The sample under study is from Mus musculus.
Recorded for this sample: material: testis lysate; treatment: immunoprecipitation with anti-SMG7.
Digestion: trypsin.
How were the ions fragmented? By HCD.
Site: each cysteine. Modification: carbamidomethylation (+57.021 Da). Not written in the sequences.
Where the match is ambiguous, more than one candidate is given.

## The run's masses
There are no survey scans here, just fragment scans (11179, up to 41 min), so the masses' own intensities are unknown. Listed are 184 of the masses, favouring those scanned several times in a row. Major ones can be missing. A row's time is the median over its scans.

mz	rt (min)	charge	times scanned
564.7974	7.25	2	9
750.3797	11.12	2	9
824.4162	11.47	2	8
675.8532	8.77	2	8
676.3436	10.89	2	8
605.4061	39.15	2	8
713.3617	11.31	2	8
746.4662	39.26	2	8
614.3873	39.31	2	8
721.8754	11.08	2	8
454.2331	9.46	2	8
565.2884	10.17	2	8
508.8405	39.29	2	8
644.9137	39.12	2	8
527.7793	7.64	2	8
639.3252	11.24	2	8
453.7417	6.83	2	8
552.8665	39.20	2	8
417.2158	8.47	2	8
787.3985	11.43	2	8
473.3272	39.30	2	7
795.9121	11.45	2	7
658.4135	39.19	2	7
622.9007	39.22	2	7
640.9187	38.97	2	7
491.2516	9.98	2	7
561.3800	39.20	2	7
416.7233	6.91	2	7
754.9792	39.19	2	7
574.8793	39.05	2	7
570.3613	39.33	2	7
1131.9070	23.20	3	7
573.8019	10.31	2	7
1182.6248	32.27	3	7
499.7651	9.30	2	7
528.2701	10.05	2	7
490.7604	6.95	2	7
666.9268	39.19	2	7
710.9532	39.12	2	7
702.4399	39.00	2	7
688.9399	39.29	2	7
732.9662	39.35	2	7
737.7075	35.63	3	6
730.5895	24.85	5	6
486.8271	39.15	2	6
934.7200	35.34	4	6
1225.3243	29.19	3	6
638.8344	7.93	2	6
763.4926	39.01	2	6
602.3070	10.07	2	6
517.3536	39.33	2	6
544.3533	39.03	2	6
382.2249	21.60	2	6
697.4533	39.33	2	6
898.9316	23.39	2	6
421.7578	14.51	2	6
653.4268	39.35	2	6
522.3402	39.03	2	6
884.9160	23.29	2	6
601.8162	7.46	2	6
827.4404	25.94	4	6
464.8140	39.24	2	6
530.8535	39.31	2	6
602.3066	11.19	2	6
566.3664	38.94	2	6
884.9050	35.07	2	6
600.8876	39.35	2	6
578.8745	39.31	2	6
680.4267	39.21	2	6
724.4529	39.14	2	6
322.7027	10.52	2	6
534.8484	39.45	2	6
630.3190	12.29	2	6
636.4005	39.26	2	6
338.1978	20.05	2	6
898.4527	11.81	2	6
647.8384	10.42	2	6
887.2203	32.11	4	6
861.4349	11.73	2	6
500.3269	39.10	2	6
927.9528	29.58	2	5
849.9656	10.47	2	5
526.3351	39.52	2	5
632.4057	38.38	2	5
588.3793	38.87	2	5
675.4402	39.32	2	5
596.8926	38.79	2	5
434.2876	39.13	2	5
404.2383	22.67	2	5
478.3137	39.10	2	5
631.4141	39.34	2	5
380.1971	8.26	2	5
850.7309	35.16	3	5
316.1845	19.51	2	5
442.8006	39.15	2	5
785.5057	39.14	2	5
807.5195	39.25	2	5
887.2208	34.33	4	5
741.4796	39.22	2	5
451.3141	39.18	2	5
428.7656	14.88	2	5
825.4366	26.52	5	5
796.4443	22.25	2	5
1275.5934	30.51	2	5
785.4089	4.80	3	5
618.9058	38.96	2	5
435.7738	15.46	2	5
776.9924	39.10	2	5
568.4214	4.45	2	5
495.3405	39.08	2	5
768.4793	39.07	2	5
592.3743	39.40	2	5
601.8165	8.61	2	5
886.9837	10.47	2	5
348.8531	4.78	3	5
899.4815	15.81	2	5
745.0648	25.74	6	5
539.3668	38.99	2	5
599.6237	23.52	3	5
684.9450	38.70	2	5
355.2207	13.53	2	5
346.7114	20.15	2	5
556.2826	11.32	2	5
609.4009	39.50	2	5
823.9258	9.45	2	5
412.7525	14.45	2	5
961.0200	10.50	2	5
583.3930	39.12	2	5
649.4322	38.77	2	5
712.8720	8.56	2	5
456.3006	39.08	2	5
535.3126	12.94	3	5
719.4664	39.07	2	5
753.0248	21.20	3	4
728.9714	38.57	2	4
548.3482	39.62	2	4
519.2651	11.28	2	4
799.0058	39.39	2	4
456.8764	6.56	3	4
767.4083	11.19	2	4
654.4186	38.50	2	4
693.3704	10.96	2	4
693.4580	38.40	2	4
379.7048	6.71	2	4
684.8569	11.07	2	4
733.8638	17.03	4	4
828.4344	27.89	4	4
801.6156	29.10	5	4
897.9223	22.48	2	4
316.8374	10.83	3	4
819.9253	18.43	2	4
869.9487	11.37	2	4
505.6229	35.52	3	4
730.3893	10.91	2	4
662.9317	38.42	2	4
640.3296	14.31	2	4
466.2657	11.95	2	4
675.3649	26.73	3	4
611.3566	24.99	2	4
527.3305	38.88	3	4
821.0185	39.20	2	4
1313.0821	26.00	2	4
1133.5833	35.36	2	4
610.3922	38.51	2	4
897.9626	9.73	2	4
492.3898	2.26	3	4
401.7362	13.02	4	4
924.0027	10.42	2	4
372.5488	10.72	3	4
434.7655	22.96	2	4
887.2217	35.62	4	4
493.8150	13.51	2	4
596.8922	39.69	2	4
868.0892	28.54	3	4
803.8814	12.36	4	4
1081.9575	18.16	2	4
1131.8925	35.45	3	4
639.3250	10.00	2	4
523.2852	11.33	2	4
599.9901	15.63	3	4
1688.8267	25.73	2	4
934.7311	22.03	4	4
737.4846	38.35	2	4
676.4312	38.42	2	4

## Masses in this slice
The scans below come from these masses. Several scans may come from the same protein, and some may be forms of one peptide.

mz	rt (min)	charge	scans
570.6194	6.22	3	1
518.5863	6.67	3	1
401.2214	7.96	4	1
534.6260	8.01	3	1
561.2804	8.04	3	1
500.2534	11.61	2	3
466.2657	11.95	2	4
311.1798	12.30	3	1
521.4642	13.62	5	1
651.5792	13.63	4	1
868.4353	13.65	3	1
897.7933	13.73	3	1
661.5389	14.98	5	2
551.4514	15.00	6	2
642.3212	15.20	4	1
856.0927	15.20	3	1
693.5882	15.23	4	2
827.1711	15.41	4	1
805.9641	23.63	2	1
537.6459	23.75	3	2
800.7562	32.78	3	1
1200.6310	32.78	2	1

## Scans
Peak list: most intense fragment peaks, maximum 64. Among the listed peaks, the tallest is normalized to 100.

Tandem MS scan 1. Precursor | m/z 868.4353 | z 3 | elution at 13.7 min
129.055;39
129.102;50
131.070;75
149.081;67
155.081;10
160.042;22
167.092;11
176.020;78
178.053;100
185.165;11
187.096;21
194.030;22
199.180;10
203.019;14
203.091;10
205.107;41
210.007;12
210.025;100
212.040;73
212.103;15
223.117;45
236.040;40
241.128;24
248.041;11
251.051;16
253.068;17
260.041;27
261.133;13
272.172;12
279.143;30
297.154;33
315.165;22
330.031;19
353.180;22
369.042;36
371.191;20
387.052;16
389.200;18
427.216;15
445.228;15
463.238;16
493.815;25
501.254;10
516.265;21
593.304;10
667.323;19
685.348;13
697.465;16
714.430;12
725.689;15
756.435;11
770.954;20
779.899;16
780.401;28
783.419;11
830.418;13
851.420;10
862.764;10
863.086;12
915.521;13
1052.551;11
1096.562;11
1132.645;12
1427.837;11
Annotation: y(2) = 272.17, y(6) = 756.44, y(9) = 1132.65, y(12) = 1427.84, y(12)(2+) = 714.43, y(18)(2+) = 1052.55, y(22)(3+) = 830.42, b(2) = 212.10, p-NH3(3+) = 862.76
Best match: NPSNSCDSGEKPVVTFKENIKPR (0.90)
From: Nonsense-mediated mRNA decay factor SMG7 (Smg7, Q5RJH6)

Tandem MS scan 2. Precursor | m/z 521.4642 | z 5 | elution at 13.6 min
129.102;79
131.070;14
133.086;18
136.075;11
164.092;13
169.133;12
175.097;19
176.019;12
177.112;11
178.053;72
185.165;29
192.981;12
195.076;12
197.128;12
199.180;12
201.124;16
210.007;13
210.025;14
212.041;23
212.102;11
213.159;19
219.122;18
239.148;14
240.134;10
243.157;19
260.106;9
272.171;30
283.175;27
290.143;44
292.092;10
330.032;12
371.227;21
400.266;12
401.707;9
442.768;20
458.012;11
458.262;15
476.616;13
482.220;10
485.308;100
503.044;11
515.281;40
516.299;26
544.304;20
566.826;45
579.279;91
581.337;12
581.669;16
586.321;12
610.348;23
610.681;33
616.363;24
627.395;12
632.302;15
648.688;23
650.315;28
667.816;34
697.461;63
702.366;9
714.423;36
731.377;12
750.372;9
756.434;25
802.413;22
Same neutral mass as scan 1, in a different charge state and at about the same time. Shared peaks include that scan's b(2), y(2), y(6) and y(12)(2+).
Annotation: y(2) = 272.17, y(3) = 400.27, y(5) = 627.40, y(6) = 756.43, y(7)(2+) = 442.77, y(8)(2+) = 516.30, y(9)(2+) = 566.83, y(10)(2+) = 616.36, y(12)(2+) = 714.42, y(12)(3+) = 476.62, y(15)(3+) = 581.34, y(16)(3+) = 610.35, y(17)(3+) = 648.69, b(2) = 212.10, b(2)-NH3 = 195.08, y(15)(3+)+i = 581.67, y(16)(3+)+i = 610.68
Best match: NPSNSCDSGEKPVVTFKENIKPR (0.99)
From: Nonsense-mediated mRNA decay factor SMG7 (Smg7, Q5RJH6)

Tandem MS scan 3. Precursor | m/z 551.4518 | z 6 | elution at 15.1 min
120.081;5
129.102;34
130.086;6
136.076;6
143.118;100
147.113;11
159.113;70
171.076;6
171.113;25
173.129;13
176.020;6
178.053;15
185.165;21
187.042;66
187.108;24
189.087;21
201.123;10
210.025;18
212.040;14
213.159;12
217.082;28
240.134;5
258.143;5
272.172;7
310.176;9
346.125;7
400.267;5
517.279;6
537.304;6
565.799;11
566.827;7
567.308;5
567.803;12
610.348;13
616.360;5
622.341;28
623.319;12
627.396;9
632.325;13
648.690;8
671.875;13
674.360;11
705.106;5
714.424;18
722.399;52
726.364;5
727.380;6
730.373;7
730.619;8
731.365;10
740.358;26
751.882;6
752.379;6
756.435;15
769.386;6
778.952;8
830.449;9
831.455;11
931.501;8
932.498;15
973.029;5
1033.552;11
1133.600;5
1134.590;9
Relative to scan 2, this peptide measures about 700.38 Da heavier. Recurring here: that scan's y(3), y(5), y(6), y(9)(2+), y(10)(2+), y(12)(2+), y(16)(3+) and y(17)(3+).
Annotation: y(2) = 272.17, y(3) = 400.27, y(5) = 627.40, y(6) = 756.44, y(9)(2+) = 566.83, y(10)(2+) = 616.36, y(12)(2+) = 714.42, y(16)(3+) = 610.35, y(17)(3+) = 648.69, b(2) = 187.11, a(2) = 159.11, immonium F = 120.08
Best match: SVLSTGRNPSNSCDSGEKPVVTFKENIKPR (0.90)
From: Nonsense-mediated mRNA decay factor SMG7 (Smg7, Q5RJH6)

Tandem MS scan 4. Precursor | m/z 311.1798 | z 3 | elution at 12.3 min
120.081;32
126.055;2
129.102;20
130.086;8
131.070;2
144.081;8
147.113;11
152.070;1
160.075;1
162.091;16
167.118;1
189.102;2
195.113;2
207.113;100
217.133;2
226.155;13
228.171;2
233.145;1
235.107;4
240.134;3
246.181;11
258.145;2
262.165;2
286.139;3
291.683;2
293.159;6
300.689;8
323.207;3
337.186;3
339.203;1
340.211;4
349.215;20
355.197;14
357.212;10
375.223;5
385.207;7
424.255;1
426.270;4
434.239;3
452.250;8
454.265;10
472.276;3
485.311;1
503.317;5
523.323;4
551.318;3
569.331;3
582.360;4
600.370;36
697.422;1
Annotation: y(1) = 147.11, y(2) = 246.18, y(3) = 375.22, y(4) = 503.32, y(5) = 600.37, y(5)(2+) = 300.69, y(6) = 697.42, y(6)(2+) = 349.22, y(6)(3+) = 233.15, b(2) = 235.11, y(1)-H2O = 129.10, y(1)-NH3 = 130.09, y(2)-H2O = 228.17, y(3)-H2O = 357.21, y(4)-H2O = 485.31, y(5)-H2O = 582.36, y(5)-H2O(2+) = 291.68, y(6)-H2O(2+) = 340.21, a(2) = 207.11, internal PP-CO = 167.12, internal PP = 195.11, internal PK = 226.16, internal KE-H2O = 240.13, internal KE = 258.15, internal PPK = 323.21, internal PKE-H2O = 337.19, internal PKE = 355.20, internal PPKE = 452.25, internal PKEV = 454.27, internal PPKEV = 551.32, immonium F = 120.08
Best match: SFPPKEVK (0.99)
From: Nonsense-mediated mRNA decay factor SMG7 (Smg7, Q5RJH6)

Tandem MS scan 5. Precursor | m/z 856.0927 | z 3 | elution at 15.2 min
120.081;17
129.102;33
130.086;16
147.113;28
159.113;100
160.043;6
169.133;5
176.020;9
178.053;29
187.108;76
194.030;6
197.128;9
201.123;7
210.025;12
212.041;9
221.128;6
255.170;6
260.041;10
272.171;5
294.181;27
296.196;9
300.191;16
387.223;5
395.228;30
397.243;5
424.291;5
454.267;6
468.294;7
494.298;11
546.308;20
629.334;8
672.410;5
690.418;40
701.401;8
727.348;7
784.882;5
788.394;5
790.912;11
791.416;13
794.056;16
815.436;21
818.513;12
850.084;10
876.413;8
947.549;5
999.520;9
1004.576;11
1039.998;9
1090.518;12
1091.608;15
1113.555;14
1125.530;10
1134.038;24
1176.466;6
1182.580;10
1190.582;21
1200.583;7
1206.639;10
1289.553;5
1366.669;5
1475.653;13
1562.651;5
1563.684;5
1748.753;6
Annotation: y(1) = 147.11, y(2) = 294.18, y(3) = 395.23, y(4) = 494.30, y(6) = 690.42, y(7) = 818.51, y(8) = 947.55, y(9) = 1004.58, y(10) = 1091.61, y(10)(2+) = 546.31, y(11) = 1206.64, y(12) = 1366.67, y(13)(2+) = 727.35, y(16)(2+) = 876.41, y(19)(2+) = 1040.00, y(20)(2+) = 1090.52, y(21)(2+) = 1134.04, y(22)(2+) = 1190.58, y(22)(3+) = 794.06, b(2) = 187.11, b(3) = 300.19, b(4) = 387.22, b(8) = 815.44, b(10) = 999.52, b(11) = 1113.56, b(14) = 1475.65, b(17) = 1748.75, y(1)-H2O = 129.10, y(1)-NH3 = 130.09, y(6)-H2O = 672.41, y(21)-NH3(2+) = 1125.53, b(12)-H2O = 1182.58, a(2) = 159.11, p-H2O(3+) = 850.08, internal PV-CO = 169.13, internal PV = 197.13, internal LS = 201.12, internal PVV = 296.20, internal PVVT = 397.24, internal KPVV = 424.29, internal EKPV = 454.27, immonium F = 120.08
Best match: SVLSTGRNPSNSCDSGEKPVVTFK (0.99)
From: Nonsense-mediated mRNA decay factor SMG7 (Smg7, Q5RJH6)

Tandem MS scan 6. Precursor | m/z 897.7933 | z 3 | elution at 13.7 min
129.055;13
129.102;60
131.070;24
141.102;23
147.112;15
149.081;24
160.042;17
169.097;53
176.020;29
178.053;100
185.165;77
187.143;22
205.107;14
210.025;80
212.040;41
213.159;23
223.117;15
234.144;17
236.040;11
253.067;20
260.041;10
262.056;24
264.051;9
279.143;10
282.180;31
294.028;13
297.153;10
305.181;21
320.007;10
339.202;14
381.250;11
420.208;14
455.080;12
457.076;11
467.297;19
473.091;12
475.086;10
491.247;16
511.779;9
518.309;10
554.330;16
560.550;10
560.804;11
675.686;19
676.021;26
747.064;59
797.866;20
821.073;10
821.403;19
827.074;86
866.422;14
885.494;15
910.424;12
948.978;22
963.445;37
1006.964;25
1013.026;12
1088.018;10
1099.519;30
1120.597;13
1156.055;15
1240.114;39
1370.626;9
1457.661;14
Annotation: y(1) = 147.11, y(2) = 234.14, y(3) = 305.18, y(4) = 420.21, y(5) = 491.25, y(8) = 910.42, y(12) = 1370.63, y(13) = 1457.66, y(14)(2+) = 797.87, y(17)(2+) = 963.45, y(18)(2+) = 1006.96, y(20)(2+) = 1099.52, y(21)(2+) = 1156.06, y(23)(2+) = 1240.11, y(23)(3+) = 827.07, b(2) = 213.16, b(4) = 381.25, y(1)-H2O = 129.10, a(2) = 185.17, internal IPA = 282.18, internal PALG = 339.20, internal PALGK = 467.30, internal PALGKS = 554.33
Best match: VIPALGKSPPHHSGFQQYQQADASK (0.99)
From: Nonsense-mediated mRNA decay factor SMG7 (Smg7, Q5RJH6)

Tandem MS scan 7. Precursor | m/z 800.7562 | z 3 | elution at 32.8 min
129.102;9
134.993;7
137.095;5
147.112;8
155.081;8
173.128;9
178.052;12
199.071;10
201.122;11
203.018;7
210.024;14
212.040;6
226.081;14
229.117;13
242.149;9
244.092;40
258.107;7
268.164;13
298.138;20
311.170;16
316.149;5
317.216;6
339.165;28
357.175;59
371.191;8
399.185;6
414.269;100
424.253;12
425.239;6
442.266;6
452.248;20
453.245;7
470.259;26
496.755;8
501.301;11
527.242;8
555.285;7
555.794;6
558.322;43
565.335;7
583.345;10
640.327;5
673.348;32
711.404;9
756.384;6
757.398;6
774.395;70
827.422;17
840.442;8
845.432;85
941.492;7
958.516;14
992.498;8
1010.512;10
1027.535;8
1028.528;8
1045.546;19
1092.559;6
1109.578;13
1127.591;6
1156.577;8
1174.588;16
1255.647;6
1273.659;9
Annotation: y(1) = 147.11, y(3) = 317.22, y(4) = 414.27, y(5) = 501.30, y(6) = 558.32, y(7) = 673.35, y(8) = 774.40, y(9) = 845.43, y(10) = 958.52, y(11) = 1045.55, y(12) = 1174.59, y(13) = 1273.66, b(2) = 244.09, b(3) = 357.18, b(4) = 470.26, b(5) = 583.35, b(6) = 711.40, b(7) = 840.44, b(8) = 941.49, b(9) = 1028.53, b(10) = 1127.59, y(1)-H2O = 129.10, y(5)-H2O(2+) = 242.15, y(8)-H2O = 756.38, y(9)-H2O = 827.42, y(11)-H2O = 1027.54, y(12)-H2O = 1156.58, y(13)-H2O = 1255.65, b(2)-H2O = 226.08, b(3)-H2O = 339.17, b(4)-H2O = 452.25, b(5)-H2O = 565.34, b(9)-H2O = 1010.51, b(10)-H2O = 1109.58, a(4) = 442.27, internal PG = 155.08, internal SL-CO = 173.13, internal SL = 201.12, internal VE = 229.12, internal QE = 258.11, internal PGL = 268.16, internal VES-H2O = 298.14, internal VES = 316.15, internal LQE = 371.19
Best match: ENLILQETSVVESLATDGSPGLK (0.99)
From: Nonsense-mediated mRNA decay factor SMG7 (Smg7, Q5RJH6)

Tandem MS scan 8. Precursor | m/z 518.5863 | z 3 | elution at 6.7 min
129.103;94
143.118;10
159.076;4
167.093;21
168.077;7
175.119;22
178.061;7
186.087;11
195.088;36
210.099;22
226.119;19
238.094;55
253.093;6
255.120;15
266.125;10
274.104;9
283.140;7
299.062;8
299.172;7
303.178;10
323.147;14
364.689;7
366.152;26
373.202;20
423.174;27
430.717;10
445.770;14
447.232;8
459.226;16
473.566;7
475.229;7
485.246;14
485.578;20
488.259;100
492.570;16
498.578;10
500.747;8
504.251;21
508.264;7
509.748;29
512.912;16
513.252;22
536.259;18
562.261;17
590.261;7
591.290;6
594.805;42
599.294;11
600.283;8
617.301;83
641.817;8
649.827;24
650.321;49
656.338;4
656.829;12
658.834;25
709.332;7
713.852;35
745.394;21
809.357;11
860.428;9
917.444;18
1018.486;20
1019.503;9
Annotation: y(1) = 175.12, y(2) = 303.18, y(4) = 488.26, y(5) = 617.30, y(6) = 745.39, y(6)(2+) = 373.20, y(7) = 860.43, y(7)(2+) = 430.72, y(8) = 917.44, y(8)(2+) = 459.23, y(9) = 1018.49, y(9)(2+) = 509.75, y(11)(2+) = 594.81, y(12)(2+) = 658.83, y(13)(3+) = 485.25, b(2) = 238.09, b(3) = 366.15, b(4) = 423.17, b(5) = 536.26, b(8) = 809.36, b(11)(2+) = 562.26, y(5)-H2O = 599.29, y(6)-NH3(2+) = 364.69, y(9)-H2O(2+) = 500.75, y(12)-H2O(2+) = 649.83, y(12)-NH3(2+) = 650.32, a(2) = 210.10, a(5) = 508.26, p-NH3(3+) = 512.91, internal TG = 159.08, internal QG = 186.09, internal HQ = 266.13, internal TGD = 274.10, internal QGI = 299.17, internal HQG = 323.15, y(13)(3+)+i = 485.58
Best match: [+43.0058]-GHQGITGDKEGQQR (0.85)
From: Nonsense-mediated mRNA decay factor SMG7 (Smg7, Q5RJH6)

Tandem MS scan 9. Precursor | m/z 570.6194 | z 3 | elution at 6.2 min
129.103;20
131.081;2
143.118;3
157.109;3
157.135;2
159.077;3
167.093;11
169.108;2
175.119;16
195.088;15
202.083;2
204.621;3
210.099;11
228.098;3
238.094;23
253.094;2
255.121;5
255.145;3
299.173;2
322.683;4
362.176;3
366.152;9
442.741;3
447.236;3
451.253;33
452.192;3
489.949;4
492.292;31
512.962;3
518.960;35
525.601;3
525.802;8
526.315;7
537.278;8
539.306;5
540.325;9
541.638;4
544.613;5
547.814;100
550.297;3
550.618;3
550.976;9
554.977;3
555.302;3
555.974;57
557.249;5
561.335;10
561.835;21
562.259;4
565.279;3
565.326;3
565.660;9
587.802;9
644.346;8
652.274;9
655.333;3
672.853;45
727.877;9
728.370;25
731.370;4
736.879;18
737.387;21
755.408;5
Against scan 8, the neutral mass is about 156.10 Da heavier. The peaks in common include that scan's b(2), b(3), b(11)(2+) and y(1). Shifted by that mass, divided by the ion's charge: scan 8's y(6)(2+) to 451.25 (y(7)(2+) here), y(8)(2+) to 537.28 (y(9)(2+) here), y(9)(2+) to 587.80 (y(10)(2+) here), y(11)(2+) to 672.85 (y(12)(2+) here), y(12)(2+) to 736.88 (y(13)(2+) here).
Annotation: y(1) = 175.12, y(5)(2+) = 322.68, y(7)(2+) = 451.25, y(9)(2+) = 537.28, y(10)(2+) = 587.80, y(12)(2+) = 672.85, y(13)(2+) = 736.88, b(2) = 238.09, b(3) = 366.15, b(11)(2+) = 562.26, y(1)-H2O = 157.11, y(7)-NH3(2+) = 442.74, y(13)-H2O(2+) = 727.88, y(13)-NH3(2+) = 728.37, a(2) = 210.10, internal QGI = 299.17, y(13)(2+)+i = 737.39
Best match: [+43.0058]-GHQGITGDKEGQQRR (0.85)
From: Nonsense-mediated mRNA decay factor SMG7 (Smg7, Q5RJH6)

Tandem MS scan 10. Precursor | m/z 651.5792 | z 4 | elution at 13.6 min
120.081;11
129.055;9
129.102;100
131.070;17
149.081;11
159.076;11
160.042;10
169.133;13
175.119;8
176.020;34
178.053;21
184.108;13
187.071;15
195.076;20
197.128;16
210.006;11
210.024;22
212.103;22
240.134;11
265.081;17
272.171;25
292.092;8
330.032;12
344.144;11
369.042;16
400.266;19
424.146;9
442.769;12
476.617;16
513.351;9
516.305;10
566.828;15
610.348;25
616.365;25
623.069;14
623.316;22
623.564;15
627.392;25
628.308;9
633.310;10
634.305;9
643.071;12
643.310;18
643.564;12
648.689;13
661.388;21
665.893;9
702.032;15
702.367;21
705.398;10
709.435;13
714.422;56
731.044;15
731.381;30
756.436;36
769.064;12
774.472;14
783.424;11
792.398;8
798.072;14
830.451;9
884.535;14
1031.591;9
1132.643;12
Same neutral mass as scan 2, at another charge and at about the same time. Shared peaks include scan 2's y(7)(2+), y(8)(2+), y(9)(2+), y(10)(2+), y(12)(2+), y(12)(3+), y(16)(3+) and y(17)(3+).
Annotation: y(1) = 175.12, y(2) = 272.17, y(3) = 400.27, y(4) = 513.35, y(5) = 627.39, y(6) = 756.44, y(7) = 884.54, y(7)(2+) = 442.77, y(8) = 1031.59, y(8)(2+) = 516.31, y(9) = 1132.64, y(9)(2+) = 566.83, y(10)(2+) = 616.37, y(11)(2+) = 665.89, y(12)(2+) = 714.42, y(12)(3+) = 476.62, y(16)(3+) = 610.35, y(17)(3+) = 648.69, y(18)(3+) = 702.03, y(19)(3+) = 731.04, y(20)(3+) = 769.06, y(21)(3+) = 798.07, y(22)(4+) = 623.07, b(2) = 212.10, b(2)-NH3 = 195.08, a(2) = 184.11, internal GE-CO = 159.08, internal PV-CO = 169.13, internal GE = 187.07, internal PV = 197.13, immonium F = 120.08, y(22)(4+)+i = 623.32, y(22)(4+)+2i = 623.56, y(18)(3+)+i = 702.37, y(19)(3+)+i = 731.38
Best match: NPSNSCDSGEKPVVTFKENIKPR (0.99)
From: Nonsense-mediated mRNA decay factor SMG7 (Smg7, Q5RJH6)

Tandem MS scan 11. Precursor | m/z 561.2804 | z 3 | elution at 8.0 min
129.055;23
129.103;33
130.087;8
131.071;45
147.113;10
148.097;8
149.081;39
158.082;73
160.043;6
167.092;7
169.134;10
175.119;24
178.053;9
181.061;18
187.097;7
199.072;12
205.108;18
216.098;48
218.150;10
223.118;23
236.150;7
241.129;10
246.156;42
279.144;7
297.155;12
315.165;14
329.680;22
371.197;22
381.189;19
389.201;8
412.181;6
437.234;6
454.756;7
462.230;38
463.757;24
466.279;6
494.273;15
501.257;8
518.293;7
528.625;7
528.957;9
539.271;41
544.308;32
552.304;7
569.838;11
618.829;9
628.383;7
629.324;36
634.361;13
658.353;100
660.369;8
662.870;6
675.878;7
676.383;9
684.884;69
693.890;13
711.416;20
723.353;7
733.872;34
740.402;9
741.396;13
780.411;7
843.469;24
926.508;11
Annotation: y(1) = 175.12, y(2) = 246.16, y(4) = 462.23, y(6) = 658.35, y(6)(2+) = 329.68, y(10)(2+) = 618.83, y(12)(2+) = 733.87, b(2) = 216.10, b(7) = 843.47, y(7)-H3PO4 = 741.40, y(7)-H3PO4(2+) = 371.20, y(10)-H3PO4(2+) = 569.84, y(11)-H3PO4(2+) = 634.36, y(12)-H3PO4(2+) = 684.88, b(2)-NH3 = 199.07, b(8)-H3PO4 = 926.51, b(8)-H3PO4(2+) = 463.76, p-H3PO4(3+) = 528.63, p-H3PO4(3+)+i = 528.96
Best match: SQTELRKT[+79.9663]PVSEAR (0.99)
From: Nonsense-mediated mRNA decay factor SMG7 (Smg7, Q5RJH6)

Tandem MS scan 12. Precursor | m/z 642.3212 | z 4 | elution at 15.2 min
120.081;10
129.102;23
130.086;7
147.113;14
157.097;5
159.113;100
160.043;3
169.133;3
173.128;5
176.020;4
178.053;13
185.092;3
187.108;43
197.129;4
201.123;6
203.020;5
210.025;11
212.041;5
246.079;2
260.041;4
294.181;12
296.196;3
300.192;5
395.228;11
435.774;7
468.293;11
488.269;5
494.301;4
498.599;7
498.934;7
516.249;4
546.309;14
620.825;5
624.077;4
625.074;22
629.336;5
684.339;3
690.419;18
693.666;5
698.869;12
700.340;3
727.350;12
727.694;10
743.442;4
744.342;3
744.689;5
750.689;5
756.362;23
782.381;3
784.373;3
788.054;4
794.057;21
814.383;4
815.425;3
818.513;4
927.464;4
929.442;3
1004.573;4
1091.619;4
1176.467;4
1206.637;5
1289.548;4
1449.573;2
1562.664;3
The same neutral mass as scan 5, at another charge and at about the same time. The peaks in common include that scan's y(6), y(7), y(9), y(10), y(10)(2+), y(11), y(13)(2+) and y(22)(3+).
Annotation: y(1) = 147.11, y(2) = 294.18, y(3) = 395.23, y(4) = 494.30, y(6) = 690.42, y(7) = 818.51, y(9) = 1004.57, y(10) = 1091.62, y(10)(2+) = 546.31, y(11) = 1206.64, y(13)(2+) = 727.35, y(14)(2+) = 784.37, y(19)(3+) = 693.67, y(21)(3+) = 756.36, y(22)(3+) = 794.06, b(2) = 187.11, b(3) = 300.19, b(5) = 488.27, y(1)-H2O = 129.10, y(1)-NH3 = 130.09, a(2) = 159.11, internal PS-CO = 157.10, internal PV-CO = 169.13, internal LS-CO = 173.13, internal PS = 185.09, internal PV = 197.13, internal LS = 201.12, internal PVV = 296.20, immonium F = 120.08
Best match: SVLSTGRNPSNSCDSGEKPVVTFK (0.99)
From: Nonsense-mediated mRNA decay factor SMG7 (Smg7, Q5RJH6)

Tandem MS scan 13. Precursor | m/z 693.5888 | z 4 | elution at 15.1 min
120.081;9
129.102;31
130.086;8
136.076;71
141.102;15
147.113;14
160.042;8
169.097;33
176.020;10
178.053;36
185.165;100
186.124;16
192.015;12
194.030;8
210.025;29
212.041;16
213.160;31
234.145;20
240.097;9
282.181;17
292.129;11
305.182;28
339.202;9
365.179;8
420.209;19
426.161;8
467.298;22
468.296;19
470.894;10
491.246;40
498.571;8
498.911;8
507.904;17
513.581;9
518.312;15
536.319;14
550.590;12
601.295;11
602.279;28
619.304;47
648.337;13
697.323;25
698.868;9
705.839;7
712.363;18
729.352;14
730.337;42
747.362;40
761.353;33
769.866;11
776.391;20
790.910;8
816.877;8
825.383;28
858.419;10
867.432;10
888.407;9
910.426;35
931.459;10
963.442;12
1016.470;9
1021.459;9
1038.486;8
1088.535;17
Against scan 6, this peptide measures about 79.97 Da heavier. Shared peaks include scan 6's b(2), y(1), y(2), y(3), y(4), y(5), y(8) and y(17)(2+).
Annotation: y(1) = 147.11, y(2) = 234.15, y(3) = 305.18, y(4) = 420.21, y(5) = 491.25, y(6) = 619.30, y(7) = 747.36, y(8) = 910.43, y(9) = 1038.49, y(17)(2+) = 963.44, b(2) = 213.16, b(16)(2+) = 867.43, b(17)(2+) = 931.46, y(1)-H2O = 129.10, y(1)-NH3 = 130.09, y(6)-H2O = 601.30, y(6)-NH3 = 602.28, y(7)-H2O = 729.35, y(7)-NH3 = 730.34, y(7)-H2O(2+) = 365.18, y(9)-NH3 = 1021.46, b(16)-H2O(2+) = 858.42, a(2) = 185.17, internal PA-CO = 141.10, internal PA = 169.10, internal GK = 186.12, internal IPA = 282.18, internal QY = 292.13, internal PALG = 339.20, internal PALGK = 467.30, immonium F = 120.08, immonium Y = 136.08
Best match: VIPALGKS[+79.9663]PPHHSGFQQYQQADASK (0.75)
From: Nonsense-mediated mRNA decay factor SMG7 (Smg7, Q5RJH6), if the peptide is right

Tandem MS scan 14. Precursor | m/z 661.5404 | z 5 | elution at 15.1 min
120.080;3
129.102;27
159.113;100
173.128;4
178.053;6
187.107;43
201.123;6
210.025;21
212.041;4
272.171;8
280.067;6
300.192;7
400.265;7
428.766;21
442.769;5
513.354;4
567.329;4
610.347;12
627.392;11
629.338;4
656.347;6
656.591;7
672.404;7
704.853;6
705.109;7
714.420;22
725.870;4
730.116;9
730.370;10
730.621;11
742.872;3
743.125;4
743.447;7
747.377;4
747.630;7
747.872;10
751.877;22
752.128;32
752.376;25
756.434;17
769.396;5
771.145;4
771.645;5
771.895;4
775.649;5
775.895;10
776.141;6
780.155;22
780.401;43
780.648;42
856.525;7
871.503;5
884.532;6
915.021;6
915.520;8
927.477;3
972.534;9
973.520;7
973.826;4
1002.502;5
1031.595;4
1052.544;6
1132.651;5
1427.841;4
The same neutral mass as scan 3, at another charge and at about the same time. Shared peaks include that scan's b(2), y(2), y(3), y(5), y(6), y(12)(2+) and y(16)(3+).
Annotation: y(2) = 272.17, y(3) = 400.27, y(4) = 513.35, y(5) = 627.39, y(6) = 756.43, y(7) = 884.53, y(7)(2+) = 442.77, y(8) = 1031.60, y(9) = 1132.65, y(12) = 1427.84, y(12)(2+) = 714.42, y(15)(2+) = 871.50, y(16)(2+) = 915.02, y(16)(3+) = 610.35, y(17)(2+) = 972.53, y(18)(2+) = 1052.54, b(2) = 187.11, b(3) = 300.19, a(2) = 159.11, internal PVVTFK = 672.40, immonium F = 120.08, y(16)(2+)+i = 915.52
Best match: SVLSTGRNPSNSCDSGEKPVVTFKENIKPR (0.99)
From: Nonsense-mediated mRNA decay factor SMG7 (Smg7, Q5RJH6)

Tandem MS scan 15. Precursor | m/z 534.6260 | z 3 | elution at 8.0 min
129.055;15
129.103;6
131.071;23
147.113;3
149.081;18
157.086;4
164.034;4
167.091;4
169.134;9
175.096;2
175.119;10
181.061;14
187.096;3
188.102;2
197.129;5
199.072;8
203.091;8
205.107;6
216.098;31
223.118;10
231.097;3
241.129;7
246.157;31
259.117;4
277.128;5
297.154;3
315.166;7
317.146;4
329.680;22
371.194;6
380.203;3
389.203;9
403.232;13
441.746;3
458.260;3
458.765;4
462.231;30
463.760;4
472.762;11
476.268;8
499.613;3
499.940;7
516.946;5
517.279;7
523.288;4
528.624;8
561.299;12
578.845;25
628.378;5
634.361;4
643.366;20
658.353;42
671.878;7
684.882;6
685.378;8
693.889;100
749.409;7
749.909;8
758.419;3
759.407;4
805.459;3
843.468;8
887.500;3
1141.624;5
Relative to scan 11, the neutral mass is about 79.96 Da lighter. Shared peaks include that scan's b(2), b(7), y(1), y(2), y(4), y(6) and y(6)(2+). Shifted by that mass, divided by the ion's charge: that scan's y(10)(2+) to 578.85, y(12)(2+) to 693.89.
Annotation: y(1) = 175.12, y(2) = 246.16, y(3)(2+) = 188.10, y(4) = 462.23, y(5) = 561.30, y(6) = 658.35, y(6)(2+) = 329.68, y(7) = 759.41, y(7)(2+) = 380.20, y(8) = 887.50, y(10)(2+) = 578.85, y(11)(2+) = 643.37, y(12)(2+) = 693.89, b(2) = 216.10, b(3) = 317.15, b(7) = 843.47, b(8)(2+) = 472.76, y(11)-H2O(2+) = 634.36, y(12)-H2O(2+) = 684.88, y(12)-NH3(2+) = 685.38, y(13)-NH3(2+) = 749.41, b(2)-NH3 = 199.07, b(8)-H2O(2+) = 463.76, p-H2O(3+) = 528.62, internal PV-CO = 169.13, internal PV = 197.13, internal TE = 231.10, y(13)-NH3(2+)+i = 749.91
Best match: SQTELRKTPVSEAR (0.99)
From: Nonsense-mediated mRNA decay factor SMG7 (Smg7, Q5RJH6)

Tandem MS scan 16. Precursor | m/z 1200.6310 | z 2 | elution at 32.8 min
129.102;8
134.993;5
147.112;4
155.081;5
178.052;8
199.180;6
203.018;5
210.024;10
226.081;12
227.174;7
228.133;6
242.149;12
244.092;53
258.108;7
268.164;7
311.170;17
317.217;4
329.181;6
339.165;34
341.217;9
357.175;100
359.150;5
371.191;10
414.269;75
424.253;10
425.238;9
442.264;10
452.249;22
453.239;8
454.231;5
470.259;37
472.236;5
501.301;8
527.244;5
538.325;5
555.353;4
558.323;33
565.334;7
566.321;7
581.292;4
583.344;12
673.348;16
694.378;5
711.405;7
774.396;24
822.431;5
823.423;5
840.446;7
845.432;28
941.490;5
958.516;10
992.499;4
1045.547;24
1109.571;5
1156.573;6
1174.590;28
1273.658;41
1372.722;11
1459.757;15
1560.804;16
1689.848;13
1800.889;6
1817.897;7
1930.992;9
The same neutral mass as scan 7, in a different charge state and at about the same time. The peaks in common include that scan's y(6), y(7), y(8), y(9), y(10), y(11), y(12) and y(13).
Annotation: y(1) = 147.11, y(3) = 317.22, y(4) = 414.27, y(5) = 501.30, y(6) = 558.32, y(7) = 673.35, y(8) = 774.40, y(9) = 845.43, y(10) = 958.52, y(11) = 1045.55, y(12) = 1174.59, y(13) = 1273.66, y(14) = 1372.72, y(15) = 1459.76, y(16) = 1560.80, y(17) = 1689.85, y(18) = 1817.90, y(19) = 1930.99, b(2) = 244.09, b(3) = 357.18, b(4) = 470.26, b(5) = 583.34, b(6) = 711.41, b(7) = 840.45, b(8) = 941.49, y(1)-H2O = 129.10, y(12)-H2O = 1156.57, y(18)-NH3 = 1800.89, b(2)-H2O = 226.08, b(3)-H2O = 339.17, b(4)-H2O = 452.25, b(5)-H2O = 565.33, b(5)-NH3 = 566.32, b(6)-NH3 = 694.38, b(7)-H2O = 822.43, b(7)-NH3 = 823.42, b(10)-H2O = 1109.57, a(3) = 329.18, a(4) = 442.26, internal PG = 155.08, internal LI-CO = 199.18, internal LI = 227.17, internal NL = 228.13, internal LQ = 242.15, internal QE = 258.11, internal PGL = 268.16, internal NLI = 341.22, internal LQE = 371.19, internal LQET = 472.24
Best match: ENLILQETSVVESLATDGSPGLK (0.99)
From: Nonsense-mediated mRNA decay factor SMG7 (Smg7, Q5RJH6)

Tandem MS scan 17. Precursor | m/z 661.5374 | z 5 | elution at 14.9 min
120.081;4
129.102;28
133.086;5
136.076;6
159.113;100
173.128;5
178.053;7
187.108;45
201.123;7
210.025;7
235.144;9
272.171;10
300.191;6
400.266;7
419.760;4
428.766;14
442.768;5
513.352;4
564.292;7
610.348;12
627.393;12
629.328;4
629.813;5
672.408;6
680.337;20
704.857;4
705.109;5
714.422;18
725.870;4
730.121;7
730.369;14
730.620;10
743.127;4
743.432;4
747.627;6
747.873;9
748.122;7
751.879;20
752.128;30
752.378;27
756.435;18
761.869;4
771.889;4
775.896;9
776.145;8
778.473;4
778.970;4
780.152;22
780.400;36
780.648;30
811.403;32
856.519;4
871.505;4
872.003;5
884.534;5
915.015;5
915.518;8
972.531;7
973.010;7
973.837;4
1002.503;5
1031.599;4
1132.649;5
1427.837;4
Same precursor as scan 14 and at about the same time. The peaks in common include scan 14's y(8), y(9), y(12), y(12)(2+), y(15)(2+), y(16)(2+), y(16)(3+) and y(17)(2+).
Annotation: y(2) = 272.17, y(3) = 400.27, y(4) = 513.35, y(5) = 627.39, y(6) = 756.44, y(7) = 884.53, y(7)(2+) = 442.77, y(8) = 1031.60, y(9) = 1132.65, y(12) = 1427.84, y(12)(2+) = 714.42, y(13)(2+) = 778.47, y(15)(2+) = 871.51, y(16)(2+) = 915.02, y(16)(3+) = 610.35, y(17)(2+) = 972.53, b(2) = 187.11, b(3) = 300.19, a(2) = 159.11, internal PVVTFK = 672.41, immonium F = 120.08, y(13)(2+)+i = 778.97, y(15)(2+)+i = 872.00, y(16)(2+)+i = 915.52
Best match: SVLSTGRNPSNSCDSGEKPVVTFKENIKPR (0.99)
From: Nonsense-mediated mRNA decay factor SMG7 (Smg7, Q5RJH6)

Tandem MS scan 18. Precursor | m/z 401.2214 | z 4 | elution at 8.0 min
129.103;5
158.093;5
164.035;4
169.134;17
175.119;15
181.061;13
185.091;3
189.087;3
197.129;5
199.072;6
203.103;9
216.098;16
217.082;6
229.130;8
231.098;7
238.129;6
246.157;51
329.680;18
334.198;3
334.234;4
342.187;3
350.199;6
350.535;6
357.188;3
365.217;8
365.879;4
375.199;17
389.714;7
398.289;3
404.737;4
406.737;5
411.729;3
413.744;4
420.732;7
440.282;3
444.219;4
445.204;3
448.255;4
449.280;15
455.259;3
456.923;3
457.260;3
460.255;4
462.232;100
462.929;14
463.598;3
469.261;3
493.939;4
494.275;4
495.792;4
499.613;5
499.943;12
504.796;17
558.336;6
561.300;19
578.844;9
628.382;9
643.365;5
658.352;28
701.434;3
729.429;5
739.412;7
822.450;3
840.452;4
The same neutral mass as scan 15, in a different charge state and at about the same time. Recurring here: that scan's y(1), y(2), y(4), y(5), y(6), y(6)(2+), y(10)(2+) and y(11)(2+).
Annotation: y(1) = 175.12, y(2) = 246.16, y(3) = 375.20, y(4) = 462.23, y(5) = 561.30, y(6) = 658.35, y(6)(2+) = 329.68, y(10)(2+) = 578.84, y(11)(2+) = 643.37, y(12)(3+) = 462.93, b(2) = 216.10, y(1)-NH3 = 158.09, y(2)-NH3 = 229.13, y(3)-H2O = 357.19, y(4)-H2O = 444.22, y(4)-NH3 = 445.20, b(2)-NH3 = 199.07, internal PV-CO = 169.13, internal SE-CO = 189.09, internal PV = 197.13, internal TE-CO = 203.10, internal SE = 217.08, internal TE = 231.10, internal LRK = 398.29
Best match: SQTELRKTPVSEAR (0.99)
From: Nonsense-mediated mRNA decay factor SMG7 (Smg7, Q5RJH6)

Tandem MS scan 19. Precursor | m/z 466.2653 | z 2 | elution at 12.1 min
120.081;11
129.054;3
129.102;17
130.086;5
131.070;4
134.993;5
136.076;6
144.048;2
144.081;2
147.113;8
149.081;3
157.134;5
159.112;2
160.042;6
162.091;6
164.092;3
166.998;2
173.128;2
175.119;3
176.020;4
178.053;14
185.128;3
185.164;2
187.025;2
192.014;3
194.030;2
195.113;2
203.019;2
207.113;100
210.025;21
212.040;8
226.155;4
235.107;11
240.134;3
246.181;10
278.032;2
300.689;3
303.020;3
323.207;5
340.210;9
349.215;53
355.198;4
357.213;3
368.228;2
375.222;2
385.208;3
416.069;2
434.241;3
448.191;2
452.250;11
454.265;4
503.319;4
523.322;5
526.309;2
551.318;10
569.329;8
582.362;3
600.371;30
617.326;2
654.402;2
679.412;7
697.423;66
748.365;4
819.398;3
Same neutral mass as scan 4, at another charge and at about the same time. Recurring here: scan 4's y(1), y(2), y(3), y(4), y(5), y(5)(2+), y(6) and y(6)(2+).
Annotation: y(1) = 147.11, y(2) = 246.18, y(3) = 375.22, y(4) = 503.32, y(5) = 600.37, y(5)(2+) = 300.69, y(6) = 697.42, y(6)(2+) = 349.22, b(2) = 235.11, y(1)-H2O = 129.10, y(1)-NH3 = 130.09, y(3)-H2O = 357.21, y(5)-H2O = 582.36, y(6)-H2O = 679.41, y(6)-H2O(2+) = 340.21, a(2) = 207.11, internal PP = 195.11, internal PK = 226.16, internal PPK = 323.21, internal PKE = 355.20, internal PPKE = 452.25, internal PKEV = 454.27, internal PPKEV = 551.32, immonium F = 120.08
Best match: SFPPKEVK (0.99)
From: Nonsense-mediated mRNA decay factor SMG7 (Smg7, Q5RJH6)

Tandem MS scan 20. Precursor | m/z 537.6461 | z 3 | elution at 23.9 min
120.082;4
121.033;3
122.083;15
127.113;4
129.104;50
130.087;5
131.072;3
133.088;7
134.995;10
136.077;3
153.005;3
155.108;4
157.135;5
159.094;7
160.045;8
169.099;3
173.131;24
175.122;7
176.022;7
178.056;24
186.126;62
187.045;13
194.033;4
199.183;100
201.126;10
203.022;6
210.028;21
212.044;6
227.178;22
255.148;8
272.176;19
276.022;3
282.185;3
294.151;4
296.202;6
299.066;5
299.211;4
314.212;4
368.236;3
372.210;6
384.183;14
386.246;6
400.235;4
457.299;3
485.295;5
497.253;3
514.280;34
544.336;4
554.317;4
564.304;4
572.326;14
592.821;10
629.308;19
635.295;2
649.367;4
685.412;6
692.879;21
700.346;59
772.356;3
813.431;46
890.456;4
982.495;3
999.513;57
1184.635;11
Annotation: y(1) = 175.12, y(2) = 272.18, y(3) = 400.24, y(4) = 514.28, y(5) = 629.31, y(6) = 700.35, y(7) = 813.43, y(8) = 999.51, y(9)(2+) = 564.30, y(10) = 1184.64, y(10)(2+) = 592.82, y(11)(2+) = 649.37, y(12)(2+) = 692.88, b(2) = 227.18, b(3) = 314.21, y(2)-NH3 = 255.15, y(4)-NH3 = 497.25, y(8)-NH3 = 982.50, b(3)-H2O = 296.20, a(2) = 199.18, internal IS-CO = 173.13, internal GK = 186.13, internal IS = 201.13, internal IGK = 299.21, internal GKW = 372.21, internal SIGK = 386.25, internal IGKW = 485.30, immonium W = 159.09
Best match: LISIGKWIADNQPR (0.90)
From: Nonsense-mediated mRNA decay factor SMG7 (Smg7, Q5RJH6)

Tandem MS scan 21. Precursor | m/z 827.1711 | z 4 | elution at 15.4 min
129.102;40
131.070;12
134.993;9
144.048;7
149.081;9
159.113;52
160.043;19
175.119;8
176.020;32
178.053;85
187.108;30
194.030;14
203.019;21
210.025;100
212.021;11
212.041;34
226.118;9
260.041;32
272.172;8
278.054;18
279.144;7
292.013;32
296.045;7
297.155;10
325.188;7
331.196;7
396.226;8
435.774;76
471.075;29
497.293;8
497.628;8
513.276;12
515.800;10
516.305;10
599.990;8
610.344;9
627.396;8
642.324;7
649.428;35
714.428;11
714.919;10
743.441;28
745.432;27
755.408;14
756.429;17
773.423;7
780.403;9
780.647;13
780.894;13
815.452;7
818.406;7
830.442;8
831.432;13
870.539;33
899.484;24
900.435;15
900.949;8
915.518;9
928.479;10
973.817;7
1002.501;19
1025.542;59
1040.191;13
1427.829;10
Annotation: y(1) = 175.12, y(2) = 272.17, y(5) = 627.40, y(6) = 756.43, y(8)(2+) = 516.31, y(12) = 1427.83, y(12)(2+) = 714.43, y(16)(3+) = 610.34, y(27)(3+) = 1002.50, y(28)(3+) = 1040.19, b(2) = 187.11, b(8) = 815.45, a(2) = 159.11
Best match: SVLSTGRNPSN[+0.9840]SCDSGEKPVVTFKENIKPR via the M+1 peak (0.45) or SVLSTGRNPSNSCDSGEKPVVTFKENIKPR via the M+2 peak (0.25) or SVLSTGRN[+0.9840]PSNSCDSGEKPVVTFKENIKPR via the M+1 peak (0.15)
From: Nonsense-mediated mRNA decay factor SMG7 (Smg7, Q5RJH6)

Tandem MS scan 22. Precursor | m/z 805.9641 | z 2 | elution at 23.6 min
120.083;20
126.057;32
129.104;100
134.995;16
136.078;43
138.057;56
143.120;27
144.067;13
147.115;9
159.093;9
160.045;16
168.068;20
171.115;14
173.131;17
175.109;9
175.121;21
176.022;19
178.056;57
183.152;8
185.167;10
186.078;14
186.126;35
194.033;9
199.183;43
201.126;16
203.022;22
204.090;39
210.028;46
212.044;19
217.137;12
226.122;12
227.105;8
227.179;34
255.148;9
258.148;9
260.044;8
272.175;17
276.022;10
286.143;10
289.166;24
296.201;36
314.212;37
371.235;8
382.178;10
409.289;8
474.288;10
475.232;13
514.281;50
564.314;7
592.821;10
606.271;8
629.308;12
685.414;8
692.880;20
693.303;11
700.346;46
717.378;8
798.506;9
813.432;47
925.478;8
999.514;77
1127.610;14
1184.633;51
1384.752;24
The same neutral mass as scan 20, at another charge and at about the same time. Recurring here: that scan's y(5), y(6), y(7), y(8), y(9)(2+), y(10), y(10)(2+) and y(12)(2+).
Annotation: y(1) = 175.12, y(2) = 272.18, y(4) = 514.28, y(5) = 629.31, y(6) = 700.35, y(7) = 813.43, y(8) = 999.51, y(9) = 1127.61, y(9)(2+) = 564.31, y(10) = 1184.63, y(10)(2+) = 592.82, y(12) = 1384.75, y(12)(2+) = 692.88, b(2) = 227.18, b(3) = 314.21, y(2)-NH3 = 255.15, b(3)-H2O = 296.20, b(4)-H2O = 409.29, a(2) = 199.18, internal SIG = 258.15, internal ISIG = 371.24, immonium W = 159.09
Best match: LISIGKWIADNQPR (0.90)
From: Nonsense-mediated mRNA decay factor SMG7 (Smg7, Q5RJH6)

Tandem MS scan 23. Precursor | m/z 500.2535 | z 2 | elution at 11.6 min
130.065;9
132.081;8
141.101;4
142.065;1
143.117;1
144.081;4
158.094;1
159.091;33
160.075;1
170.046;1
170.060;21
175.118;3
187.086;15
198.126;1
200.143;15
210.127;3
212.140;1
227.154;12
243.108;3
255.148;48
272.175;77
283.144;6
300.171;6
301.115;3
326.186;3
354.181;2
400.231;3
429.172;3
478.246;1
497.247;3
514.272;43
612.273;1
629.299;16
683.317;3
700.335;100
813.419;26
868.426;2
Compared with scan 22, this peptide measures about 611.42 Da lighter. The peaks in common include scan 22's y(1), y(2), y(4), y(5), y(6) and y(7).
Annotation: y(1) = 175.12, y(2) = 272.18, y(3) = 400.23, y(4) = 514.27, y(5) = 629.30, y(6) = 700.34, y(7) = 813.42, b(2) = 300.17, y(1)-NH3 = 158.09, y(2)-NH3 = 255.15, y(4)-NH3 = 497.25, y(5)-NH3 = 612.27, y(6)-NH3 = 683.32, internal NQ = 243.11, internal ADN = 301.12, internal ADNQ = 429.17, immonium W = 159.09
Best match: WIADNQPR (0.99)
From: Nonsense-mediated mRNA decay factor SMG7 (Smg7, Q5RJH6)

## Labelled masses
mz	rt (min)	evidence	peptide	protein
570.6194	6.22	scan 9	[+43.0058]-GHQGITGDKEGQQRR	Smg7
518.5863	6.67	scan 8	[+43.0058]-GHQGITGDKEGQQR	Smg7
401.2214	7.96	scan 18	SQTELRKTPVSEAR	Smg7
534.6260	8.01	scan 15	SQTELRKTPVSEAR	Smg7
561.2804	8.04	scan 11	SQTELRKT[+79.9663]PVSEAR	Smg7
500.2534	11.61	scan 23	WIADNQPR	Smg7
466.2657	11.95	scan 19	SFPPKEVK	Smg7
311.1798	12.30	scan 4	SFPPKEVK	Smg7
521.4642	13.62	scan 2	NPSNSCDSGEKPVVTFKENIKPR	Smg7
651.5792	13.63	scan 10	NPSNSCDSGEKPVVTFKENIKPR	Smg7
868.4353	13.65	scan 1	NPSNSCDSGEKPVVTFKENIKPR	Smg7
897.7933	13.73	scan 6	VIPALGKSPPHHSGFQQYQQADASK	Smg7
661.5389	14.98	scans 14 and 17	SVLSTGRNPSNSCDSGEKPVVTFKENIKPR	Smg7
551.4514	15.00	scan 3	SVLSTGRNPSNSCDSGEKPVVTFKENIKPR	Smg7
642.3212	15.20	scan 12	SVLSTGRNPSNSCDSGEKPVVTFK	Smg7
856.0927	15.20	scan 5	SVLSTGRNPSNSCDSGEKPVVTFK	Smg7
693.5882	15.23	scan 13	VIPALGKS[+79.9663]PPHHSGFQQYQQADASK (uncertain)	Smg7, if the peptide is right
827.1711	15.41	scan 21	SVLSTGRNPSN[+0.9840]SCDSGEKPVVTFKENIKPR via the M+1 peak (uncertain)	Smg7
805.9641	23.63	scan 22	LISIGKWIADNQPR	Smg7
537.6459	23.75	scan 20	LISIGKWIADNQPR	Smg7
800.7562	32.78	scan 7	ENLILQETSVVESLATDGSPGLK	Smg7
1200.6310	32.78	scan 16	ENLILQETSVVESLATDGSPGLK	Smg7

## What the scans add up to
- Scans 1, 2, 3, 4, 5, 6, 7, 8, 9, 10, 11, 12, 14, 15, 16, 17, 18, 19, 20, 21, 22 and 23: 11 peptides of Nonsense-mediated mRNA decay factor SMG7 (Smg7, Q5RJH6). These scans cover residues 438-452, 458-471, 501-553, 560-581 and 725-749 of its 1138 residues. Scan 13 may belong here too.